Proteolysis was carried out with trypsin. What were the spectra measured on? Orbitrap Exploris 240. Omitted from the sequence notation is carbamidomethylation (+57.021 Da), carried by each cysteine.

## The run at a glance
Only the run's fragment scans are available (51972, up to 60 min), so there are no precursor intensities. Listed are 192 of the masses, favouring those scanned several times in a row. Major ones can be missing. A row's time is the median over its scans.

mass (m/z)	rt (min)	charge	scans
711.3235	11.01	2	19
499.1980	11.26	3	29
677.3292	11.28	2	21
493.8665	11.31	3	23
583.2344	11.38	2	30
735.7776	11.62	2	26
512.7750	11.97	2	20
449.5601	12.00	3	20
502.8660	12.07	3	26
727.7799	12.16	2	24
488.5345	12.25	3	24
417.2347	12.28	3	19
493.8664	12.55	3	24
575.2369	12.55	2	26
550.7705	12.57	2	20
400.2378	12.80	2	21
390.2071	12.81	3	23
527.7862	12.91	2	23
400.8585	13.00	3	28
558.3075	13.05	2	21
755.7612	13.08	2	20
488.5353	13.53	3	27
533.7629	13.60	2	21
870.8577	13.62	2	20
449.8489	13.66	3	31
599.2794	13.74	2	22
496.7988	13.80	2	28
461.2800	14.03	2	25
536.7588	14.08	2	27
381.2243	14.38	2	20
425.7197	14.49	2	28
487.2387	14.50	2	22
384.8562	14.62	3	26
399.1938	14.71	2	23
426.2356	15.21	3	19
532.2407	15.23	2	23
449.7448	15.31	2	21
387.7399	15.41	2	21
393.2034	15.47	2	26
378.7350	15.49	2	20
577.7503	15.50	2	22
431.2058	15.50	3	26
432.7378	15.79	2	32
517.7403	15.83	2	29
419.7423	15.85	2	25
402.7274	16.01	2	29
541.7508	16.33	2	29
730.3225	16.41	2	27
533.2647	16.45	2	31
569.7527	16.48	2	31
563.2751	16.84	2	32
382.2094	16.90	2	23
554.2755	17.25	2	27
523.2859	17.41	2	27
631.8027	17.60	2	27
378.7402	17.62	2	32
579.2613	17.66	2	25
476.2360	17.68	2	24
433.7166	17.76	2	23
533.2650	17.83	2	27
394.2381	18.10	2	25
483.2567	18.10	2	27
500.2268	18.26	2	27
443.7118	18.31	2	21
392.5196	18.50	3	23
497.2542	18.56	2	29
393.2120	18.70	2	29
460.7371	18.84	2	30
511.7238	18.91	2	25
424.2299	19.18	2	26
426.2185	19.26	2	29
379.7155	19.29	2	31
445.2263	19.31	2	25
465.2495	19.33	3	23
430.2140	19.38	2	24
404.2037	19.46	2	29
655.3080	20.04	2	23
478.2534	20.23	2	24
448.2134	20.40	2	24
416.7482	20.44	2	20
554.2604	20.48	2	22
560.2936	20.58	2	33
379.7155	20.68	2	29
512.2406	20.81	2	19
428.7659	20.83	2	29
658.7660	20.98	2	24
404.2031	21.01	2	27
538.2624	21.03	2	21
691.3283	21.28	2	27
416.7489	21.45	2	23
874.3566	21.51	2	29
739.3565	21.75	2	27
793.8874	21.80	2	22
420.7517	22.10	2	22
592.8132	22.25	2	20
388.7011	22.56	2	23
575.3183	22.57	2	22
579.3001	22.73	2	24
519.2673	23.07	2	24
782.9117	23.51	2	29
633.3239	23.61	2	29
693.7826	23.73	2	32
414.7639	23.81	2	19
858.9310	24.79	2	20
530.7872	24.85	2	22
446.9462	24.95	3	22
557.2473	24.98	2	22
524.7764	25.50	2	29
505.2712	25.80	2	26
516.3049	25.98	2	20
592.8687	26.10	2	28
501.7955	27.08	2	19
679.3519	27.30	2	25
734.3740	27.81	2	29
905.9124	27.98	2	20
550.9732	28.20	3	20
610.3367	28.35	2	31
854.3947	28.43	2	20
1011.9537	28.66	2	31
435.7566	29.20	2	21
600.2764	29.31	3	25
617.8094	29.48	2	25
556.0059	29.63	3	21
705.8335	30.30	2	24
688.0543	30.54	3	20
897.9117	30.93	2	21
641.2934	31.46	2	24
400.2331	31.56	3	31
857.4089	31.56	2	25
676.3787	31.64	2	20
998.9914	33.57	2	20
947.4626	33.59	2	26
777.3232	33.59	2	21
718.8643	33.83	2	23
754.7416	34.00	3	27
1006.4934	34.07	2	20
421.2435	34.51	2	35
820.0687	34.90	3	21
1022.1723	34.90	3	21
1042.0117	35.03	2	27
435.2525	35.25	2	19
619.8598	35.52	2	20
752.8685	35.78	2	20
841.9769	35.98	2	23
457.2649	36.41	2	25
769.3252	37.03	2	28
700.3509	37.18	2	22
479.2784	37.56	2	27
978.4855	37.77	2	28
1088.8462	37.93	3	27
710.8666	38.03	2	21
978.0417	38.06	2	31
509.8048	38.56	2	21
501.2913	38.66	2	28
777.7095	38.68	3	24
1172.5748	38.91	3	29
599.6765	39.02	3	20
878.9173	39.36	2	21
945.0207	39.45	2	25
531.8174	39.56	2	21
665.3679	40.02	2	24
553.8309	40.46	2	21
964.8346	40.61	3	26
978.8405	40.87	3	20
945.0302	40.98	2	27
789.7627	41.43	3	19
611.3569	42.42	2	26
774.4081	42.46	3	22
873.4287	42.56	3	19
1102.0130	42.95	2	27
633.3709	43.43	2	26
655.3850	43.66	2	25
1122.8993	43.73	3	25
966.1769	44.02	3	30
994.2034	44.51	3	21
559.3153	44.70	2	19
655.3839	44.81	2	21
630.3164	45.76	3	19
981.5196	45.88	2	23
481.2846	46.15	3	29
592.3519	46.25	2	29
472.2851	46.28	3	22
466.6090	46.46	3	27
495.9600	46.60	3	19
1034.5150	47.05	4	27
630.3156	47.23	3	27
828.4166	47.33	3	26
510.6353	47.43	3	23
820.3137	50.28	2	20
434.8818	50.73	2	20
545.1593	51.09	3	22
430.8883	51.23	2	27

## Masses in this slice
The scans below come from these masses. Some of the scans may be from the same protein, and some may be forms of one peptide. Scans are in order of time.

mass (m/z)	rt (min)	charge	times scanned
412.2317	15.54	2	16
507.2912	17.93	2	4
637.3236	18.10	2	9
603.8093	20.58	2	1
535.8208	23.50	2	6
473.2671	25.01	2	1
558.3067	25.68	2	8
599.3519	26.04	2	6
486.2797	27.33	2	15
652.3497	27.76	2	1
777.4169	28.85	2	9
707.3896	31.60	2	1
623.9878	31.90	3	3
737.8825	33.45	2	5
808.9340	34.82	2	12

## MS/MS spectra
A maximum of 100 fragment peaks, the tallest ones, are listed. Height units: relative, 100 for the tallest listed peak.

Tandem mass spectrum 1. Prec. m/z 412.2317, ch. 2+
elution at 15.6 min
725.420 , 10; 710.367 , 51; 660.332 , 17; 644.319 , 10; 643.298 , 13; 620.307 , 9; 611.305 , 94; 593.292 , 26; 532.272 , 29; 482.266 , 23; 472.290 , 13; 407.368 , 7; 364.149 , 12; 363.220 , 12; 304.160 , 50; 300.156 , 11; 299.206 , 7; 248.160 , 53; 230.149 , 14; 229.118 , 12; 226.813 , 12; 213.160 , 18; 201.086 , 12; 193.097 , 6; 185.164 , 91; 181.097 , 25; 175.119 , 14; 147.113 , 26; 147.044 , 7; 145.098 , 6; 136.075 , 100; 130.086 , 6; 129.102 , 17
Marked peaks: y1 (147.113), y2 (248.160), y4 (482.266), y5 (611.305), y6 (710.367), b2 (213.160), y1-H2O (129.102), y1-NH3 (130.086), y2-H2O (230.149), y5-H2O (593.292), a2 (185.164), int. EA (201.086), int. VE (229.118), int. VEA (300.156), int. EAY (364.149), imm Y (136.075)
Leading candidate: LVEAYTK
How sure: 95%

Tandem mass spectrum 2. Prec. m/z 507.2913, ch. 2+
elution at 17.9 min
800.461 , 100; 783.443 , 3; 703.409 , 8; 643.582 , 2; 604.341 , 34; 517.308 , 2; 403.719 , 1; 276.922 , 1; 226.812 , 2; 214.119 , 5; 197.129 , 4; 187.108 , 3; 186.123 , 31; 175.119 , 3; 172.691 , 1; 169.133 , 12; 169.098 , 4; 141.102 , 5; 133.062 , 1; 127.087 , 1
Marked peaks: y1 (175.119), y4 (517.308), y5 (604.341), y6 (703.409), y7 (800.461), b2 (214.119), y7-NH3 (783.443), a2 (186.123), int. VS-H2O (169.098), int. VP-CO (169.133), int. VS (187.108), int. VP (197.129)
Leading candidate: NVPVSTLQR
How sure: 99%

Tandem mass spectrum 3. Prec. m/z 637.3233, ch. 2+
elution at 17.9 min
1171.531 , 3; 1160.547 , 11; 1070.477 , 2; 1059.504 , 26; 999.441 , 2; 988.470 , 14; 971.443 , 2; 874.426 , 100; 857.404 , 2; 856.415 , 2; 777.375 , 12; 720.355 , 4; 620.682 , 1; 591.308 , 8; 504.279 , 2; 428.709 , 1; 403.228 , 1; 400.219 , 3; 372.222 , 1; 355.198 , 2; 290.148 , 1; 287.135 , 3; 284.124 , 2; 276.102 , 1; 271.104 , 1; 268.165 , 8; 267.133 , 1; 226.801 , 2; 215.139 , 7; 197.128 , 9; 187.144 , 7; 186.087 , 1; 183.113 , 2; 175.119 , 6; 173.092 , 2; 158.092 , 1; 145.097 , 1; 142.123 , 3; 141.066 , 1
Marked peaks: y1 (175.119), y2 (290.148), y3 (403.228), y4 (504.279), y5 (591.308), y6 (720.355), y7 (777.375), y8 (874.426), y9 (988.470), y10 (1059.504), y11 (1160.547), b2 (215.139), b4 (400.219), y1-NH3 (158.092), y8-H2O (856.415), y8-NH3 (857.404), y8-H2O++ (428.709), y9-NH3 (971.443), b2-H2O (197.128), b3-H2O (268.165), a2 (187.144), a4 (372.222), int. TA-CO (145.097), int. TA (173.092), int. AN (186.087), int. PGE (284.124), int. TAN (287.135)
Leading candidate: ITANPGESTLDR
How sure: 99%

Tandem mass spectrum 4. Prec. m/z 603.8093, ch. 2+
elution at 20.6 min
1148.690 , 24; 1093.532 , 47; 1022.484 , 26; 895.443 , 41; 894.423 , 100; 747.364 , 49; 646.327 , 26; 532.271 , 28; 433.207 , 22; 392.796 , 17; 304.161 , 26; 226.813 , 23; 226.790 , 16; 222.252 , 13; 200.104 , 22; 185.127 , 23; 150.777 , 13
Marked peaks: y2 (304.161), y3 (433.207), y4 (532.271), y5 (646.327), y6 (747.364), y7 (894.423), y8 (1022.484), y9 (1093.532), b2 (185.127), int. AQ (200.104)
Leading candidate: IAQFTNVEER
How sure: 99%

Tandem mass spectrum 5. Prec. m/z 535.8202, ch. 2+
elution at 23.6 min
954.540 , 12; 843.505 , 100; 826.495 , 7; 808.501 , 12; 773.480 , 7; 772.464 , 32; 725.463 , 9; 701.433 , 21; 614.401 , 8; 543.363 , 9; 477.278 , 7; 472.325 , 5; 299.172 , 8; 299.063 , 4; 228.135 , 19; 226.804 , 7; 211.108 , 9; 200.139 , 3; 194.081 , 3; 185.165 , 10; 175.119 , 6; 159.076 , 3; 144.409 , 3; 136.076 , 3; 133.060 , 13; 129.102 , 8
Marked peaks: y1 (175.119), y4 (472.325), y5 (543.363), y6 (614.401), y7 (701.433), y8 (772.464), y9 (843.505), b2 (228.135), b3 (299.172), y10-NH3 (954.540), y10-H2O++ (477.278), b2-NH3 (211.108), a2 (200.139), int. AS (159.076)
Leading candidate: VQAASAAALLR
How sure: 99%

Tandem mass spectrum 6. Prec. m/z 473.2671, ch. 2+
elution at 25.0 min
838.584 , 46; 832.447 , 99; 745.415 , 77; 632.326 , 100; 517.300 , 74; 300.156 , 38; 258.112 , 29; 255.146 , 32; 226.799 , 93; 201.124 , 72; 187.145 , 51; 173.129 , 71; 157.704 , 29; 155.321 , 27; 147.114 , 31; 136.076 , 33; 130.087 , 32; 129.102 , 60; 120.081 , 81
Marked peaks: y1 (147.114), y5 (517.300), y6 (632.326), y7 (745.415), y8 (832.447), b2 (201.124), y1-H2O (129.102), y1-NH3 (130.087), a2 (173.129), int. DAA (258.112), int. LDA (300.156)
Leading candidate: LSLDAALDK
How sure: 95%

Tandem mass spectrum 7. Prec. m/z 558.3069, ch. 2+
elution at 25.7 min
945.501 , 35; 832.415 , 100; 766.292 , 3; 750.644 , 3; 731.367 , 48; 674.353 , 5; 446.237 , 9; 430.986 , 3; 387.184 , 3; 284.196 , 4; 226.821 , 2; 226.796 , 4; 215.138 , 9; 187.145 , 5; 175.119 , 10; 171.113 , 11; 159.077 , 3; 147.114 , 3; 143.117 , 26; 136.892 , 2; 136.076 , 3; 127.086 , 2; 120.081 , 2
Marked peaks: y1 (175.119), y4 (446.237), y6 (674.353), y7 (731.367), y8 (832.415), y9 (945.501), b2 (171.113), b3 (284.196), a2 (143.117), int. TG (159.077), int. IT-CO (187.145), int. IT (215.138)
Leading candidate: GIITGDLGVDR
How sure: 99%

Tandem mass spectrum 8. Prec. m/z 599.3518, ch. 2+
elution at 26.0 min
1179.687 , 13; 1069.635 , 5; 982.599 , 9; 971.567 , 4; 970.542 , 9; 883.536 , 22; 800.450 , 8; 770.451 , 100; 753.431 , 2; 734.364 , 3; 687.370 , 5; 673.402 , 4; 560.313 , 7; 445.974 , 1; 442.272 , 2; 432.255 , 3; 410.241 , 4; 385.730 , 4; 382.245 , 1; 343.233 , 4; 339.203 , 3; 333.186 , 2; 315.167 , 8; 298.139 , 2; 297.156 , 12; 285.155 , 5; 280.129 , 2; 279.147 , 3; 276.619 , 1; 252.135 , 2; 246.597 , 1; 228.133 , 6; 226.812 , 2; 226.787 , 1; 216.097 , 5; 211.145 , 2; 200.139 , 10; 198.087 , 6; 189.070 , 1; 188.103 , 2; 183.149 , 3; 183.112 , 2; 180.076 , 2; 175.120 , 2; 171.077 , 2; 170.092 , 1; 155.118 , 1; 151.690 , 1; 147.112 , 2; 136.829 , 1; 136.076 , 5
Marked peaks: y1 (175.120), y3 (333.186), y4 (432.255), y5 (560.313), y6 (673.402), y7 (770.451), y7++ (385.730), y8 (883.536), y8++ (442.272), y9 (982.599), y10 (1069.635), b2 (216.097), b3 (315.167), y7-NH3 (753.431), b2-H2O (198.087), b3-H2O (297.156), b3-NH3 (298.139), b4-H2O (410.241), a2 (188.103), int. LP-CO (183.149), int. QV-CO (200.139), int. LP (211.145), int. QV (228.133), int. PLQ (339.203)
Leading candidate: QSVLPLQVSAR
How sure: 99%

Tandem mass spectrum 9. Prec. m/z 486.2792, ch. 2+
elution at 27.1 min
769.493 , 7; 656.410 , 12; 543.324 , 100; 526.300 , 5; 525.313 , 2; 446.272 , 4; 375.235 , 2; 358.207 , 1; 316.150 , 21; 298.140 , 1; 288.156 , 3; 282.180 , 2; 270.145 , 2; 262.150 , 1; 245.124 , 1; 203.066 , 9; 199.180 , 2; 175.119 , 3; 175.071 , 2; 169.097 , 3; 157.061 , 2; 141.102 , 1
Marked peaks: y4 (446.272), y5 (543.324), y6 (656.410), y7 (769.493), b2 (203.066), b3 (316.150), b5 (526.300), y5-H2O (525.313), b3-H2O (298.140), a2 (175.071), a3 (288.156)
Leading candidate: DSLLPDALK
How sure: 70%

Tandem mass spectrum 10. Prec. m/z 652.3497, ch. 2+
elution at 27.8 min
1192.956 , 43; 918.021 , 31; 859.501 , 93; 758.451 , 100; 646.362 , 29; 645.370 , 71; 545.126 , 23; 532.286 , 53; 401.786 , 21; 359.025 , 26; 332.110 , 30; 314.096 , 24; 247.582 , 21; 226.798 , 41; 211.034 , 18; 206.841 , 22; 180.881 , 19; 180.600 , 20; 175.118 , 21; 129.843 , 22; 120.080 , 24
Marked peaks: y1 (175.118), y5 (532.286), y6 (645.370), y7 (758.451), y8 (859.501), b3 (332.110), b3-H2O (314.096)
Leading candidate: ESDLTLLTQAGR
How sure: 98%

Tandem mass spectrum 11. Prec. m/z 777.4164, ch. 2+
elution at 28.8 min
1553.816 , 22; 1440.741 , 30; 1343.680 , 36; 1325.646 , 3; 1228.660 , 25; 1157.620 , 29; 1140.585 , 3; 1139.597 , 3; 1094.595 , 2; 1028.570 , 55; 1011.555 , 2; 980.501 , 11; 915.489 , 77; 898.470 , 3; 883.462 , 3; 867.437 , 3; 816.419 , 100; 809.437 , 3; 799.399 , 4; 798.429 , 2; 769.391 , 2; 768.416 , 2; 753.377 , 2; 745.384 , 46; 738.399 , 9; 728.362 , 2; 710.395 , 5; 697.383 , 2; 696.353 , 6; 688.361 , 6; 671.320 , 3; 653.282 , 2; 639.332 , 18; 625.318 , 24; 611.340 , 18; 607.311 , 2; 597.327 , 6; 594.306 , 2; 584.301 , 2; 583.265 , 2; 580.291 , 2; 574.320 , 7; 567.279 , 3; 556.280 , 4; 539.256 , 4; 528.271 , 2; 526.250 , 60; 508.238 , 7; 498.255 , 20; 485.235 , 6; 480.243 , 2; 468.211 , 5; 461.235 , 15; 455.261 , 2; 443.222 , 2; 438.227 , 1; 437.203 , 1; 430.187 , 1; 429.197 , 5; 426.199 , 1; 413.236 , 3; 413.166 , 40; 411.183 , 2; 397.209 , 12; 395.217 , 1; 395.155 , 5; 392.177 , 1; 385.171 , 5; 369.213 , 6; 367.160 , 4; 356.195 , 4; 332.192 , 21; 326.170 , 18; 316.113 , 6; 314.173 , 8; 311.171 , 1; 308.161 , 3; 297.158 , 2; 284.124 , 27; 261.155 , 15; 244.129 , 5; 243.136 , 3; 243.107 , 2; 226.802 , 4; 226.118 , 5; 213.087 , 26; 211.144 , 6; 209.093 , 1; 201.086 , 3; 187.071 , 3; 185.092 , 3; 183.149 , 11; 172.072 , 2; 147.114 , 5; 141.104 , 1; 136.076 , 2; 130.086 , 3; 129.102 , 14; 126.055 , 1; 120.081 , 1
Marked peaks: y1 (147.114), y2 (261.155), y3 (332.192), y4 (461.235), y5 (574.320), y6 (688.361), y7 (745.384), y8 (816.419), y9 (915.489), y10 (1028.570), y11 (1157.620), y12 (1228.660), y13 (1343.680), y14 (1440.741), b2 (211.144), b3 (326.170), b4 (397.209), b5 (526.250), b6 (639.332), b7 (738.399), b8 (809.437), b10 (980.501), y1-H2O (129.102), y1-NH3 (130.086), y2-NH3 (244.129), y4-H2O (443.222), y7-NH3 (728.362), y8-NH3 (799.399), y9-NH3 (898.470), y10-NH3 (1011.555), y11-H2O (1139.597), y11-NH3 (1140.585), b3-H2O (308.161), b5-H2O (508.238), a2 (183.149), a4 (369.213), a5 (498.255), a6 (611.340), precursor-H2O++ (768.416), precursor (1553.816), int. GN (172.072), int. PD-CO (185.092), int. DA (187.071), int. AE (201.086), int. PD (213.087), int. AGN (243.107), int. PDA (284.124), int. AEL (314.173), int. DAE (316.113), int. AGNL (356.195), int. PDAE (413.166), int. AELV (413.236), int. DAEL (429.197), int. PDAELV (625.318)
Leading candidate: LPDAELVAGNLEANK
How sure: 99%

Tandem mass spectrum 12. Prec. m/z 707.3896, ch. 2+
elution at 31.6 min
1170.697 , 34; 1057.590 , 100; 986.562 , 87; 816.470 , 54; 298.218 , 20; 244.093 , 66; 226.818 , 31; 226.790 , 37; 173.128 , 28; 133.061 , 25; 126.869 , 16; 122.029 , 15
Marked peaks: y7 (816.470), y9 (986.562), y10 (1057.590), y11 (1170.697), b2 (244.093)
Leading candidate: DQIAGITEIQLGR
How sure: 90%

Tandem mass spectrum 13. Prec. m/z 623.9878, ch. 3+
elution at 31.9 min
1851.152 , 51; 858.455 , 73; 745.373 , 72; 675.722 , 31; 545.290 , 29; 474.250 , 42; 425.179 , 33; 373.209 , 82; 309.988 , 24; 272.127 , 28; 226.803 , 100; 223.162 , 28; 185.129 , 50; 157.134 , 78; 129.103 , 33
Marked peaks: y3 (373.209), y4 (474.250), y5 (545.290), y7 (745.373), y8 (858.455), b2 (185.129), y1-H2O (129.103), a2 (157.134)
Leading candidate: AIAAEAGVDDVLAEATPEK
How sure: 90%

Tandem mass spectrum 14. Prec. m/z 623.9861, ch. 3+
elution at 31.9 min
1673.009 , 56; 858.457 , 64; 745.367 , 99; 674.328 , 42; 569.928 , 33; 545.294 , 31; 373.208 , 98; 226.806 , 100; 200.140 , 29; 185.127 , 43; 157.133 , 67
Same precursor as scan 13 and at about the same time. Shared peaks include that scan's b2, y3, y5, y7 and y8.
Marked peaks: y3 (373.208), y5 (545.294), y6 (674.328), y7 (745.367), y8 (858.457), b2 (185.127), a2 (157.133)
Leading candidate: AIAAEAGVDDVLAEATPEK
How sure: 90%

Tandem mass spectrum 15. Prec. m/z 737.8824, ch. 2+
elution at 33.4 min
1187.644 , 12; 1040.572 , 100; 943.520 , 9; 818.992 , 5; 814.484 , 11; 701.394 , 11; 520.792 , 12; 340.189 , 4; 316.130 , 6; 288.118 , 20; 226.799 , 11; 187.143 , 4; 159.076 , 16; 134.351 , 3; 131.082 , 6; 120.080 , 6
Marked peaks: y6 (701.394), y7 (814.484), y8 (943.520), y9 (1040.572), y9++ (520.792), y10 (1187.644), b2 (159.076), b3 (288.118), a2 (131.082), int. PEL (340.189), imm F (120.080)
Leading candidate: SAEFPELANELVR
How sure: 99%

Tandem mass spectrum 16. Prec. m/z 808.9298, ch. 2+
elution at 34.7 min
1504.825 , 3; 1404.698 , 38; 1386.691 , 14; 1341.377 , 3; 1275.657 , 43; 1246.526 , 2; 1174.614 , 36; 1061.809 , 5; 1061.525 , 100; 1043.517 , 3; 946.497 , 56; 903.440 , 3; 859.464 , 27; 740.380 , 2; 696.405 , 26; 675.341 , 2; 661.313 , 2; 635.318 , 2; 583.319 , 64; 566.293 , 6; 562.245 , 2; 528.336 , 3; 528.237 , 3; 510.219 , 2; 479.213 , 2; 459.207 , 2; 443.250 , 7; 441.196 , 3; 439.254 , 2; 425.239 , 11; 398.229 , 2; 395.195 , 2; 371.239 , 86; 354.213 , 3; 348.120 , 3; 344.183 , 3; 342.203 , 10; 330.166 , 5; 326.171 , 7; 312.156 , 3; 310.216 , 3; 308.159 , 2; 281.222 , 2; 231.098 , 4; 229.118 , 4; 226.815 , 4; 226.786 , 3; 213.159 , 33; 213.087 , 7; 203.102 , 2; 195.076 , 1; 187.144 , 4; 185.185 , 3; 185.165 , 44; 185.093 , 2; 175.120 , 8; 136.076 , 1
Marked peaks: y1 (175.120), y3 (371.239), y5 (583.319), y6 (696.405), y7 (859.464), y8 (946.497), y9 (1061.525), y10 (1174.614), y11 (1275.657), y12 (1404.698), b2 (213.159), b3 (342.203), b4 (443.250), y3-NH3 (354.213), y5-NH3 (566.293), y9-H2O (1043.517), y12-H2O (1386.691), b4-H2O (425.239), b7-H2O (740.380), b8-H2O (903.440), a2 (185.165), int. PD-CO (185.093), int. ET-CO (203.102), int. PD (213.087), int. VE (229.118), int. ET (231.098), int. DPV (312.156), int. IPD (326.171), int. VET (330.166), int. ETL (344.183), int. ETLD (459.207), int. LDSY (479.213), imm Y (136.076)
Leading candidate: LVETLDSYIPDPVR
How sure: 99%

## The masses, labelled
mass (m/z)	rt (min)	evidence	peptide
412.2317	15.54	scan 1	LVEAYTK
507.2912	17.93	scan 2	NVPVSTLQR
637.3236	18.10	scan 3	ITANPGESTLDR
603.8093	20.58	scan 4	IAQFTNVEER
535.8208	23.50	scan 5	VQAASAAALLR
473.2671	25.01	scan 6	LSLDAALDK
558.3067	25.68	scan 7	GIITGDLGVDR
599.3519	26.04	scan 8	QSVLPLQVSAR
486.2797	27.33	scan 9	DSLLPDALK (uncertain)
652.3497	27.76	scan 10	ESDLTLLTQAGR
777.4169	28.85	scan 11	LPDAELVAGNLEANK
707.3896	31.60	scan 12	DQIAGITEIQLGR
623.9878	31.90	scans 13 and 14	AIAAEAGVDDVLAEATPEK
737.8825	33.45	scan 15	SAEFPELANELVR
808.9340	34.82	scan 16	LVETLDSYIPDPVR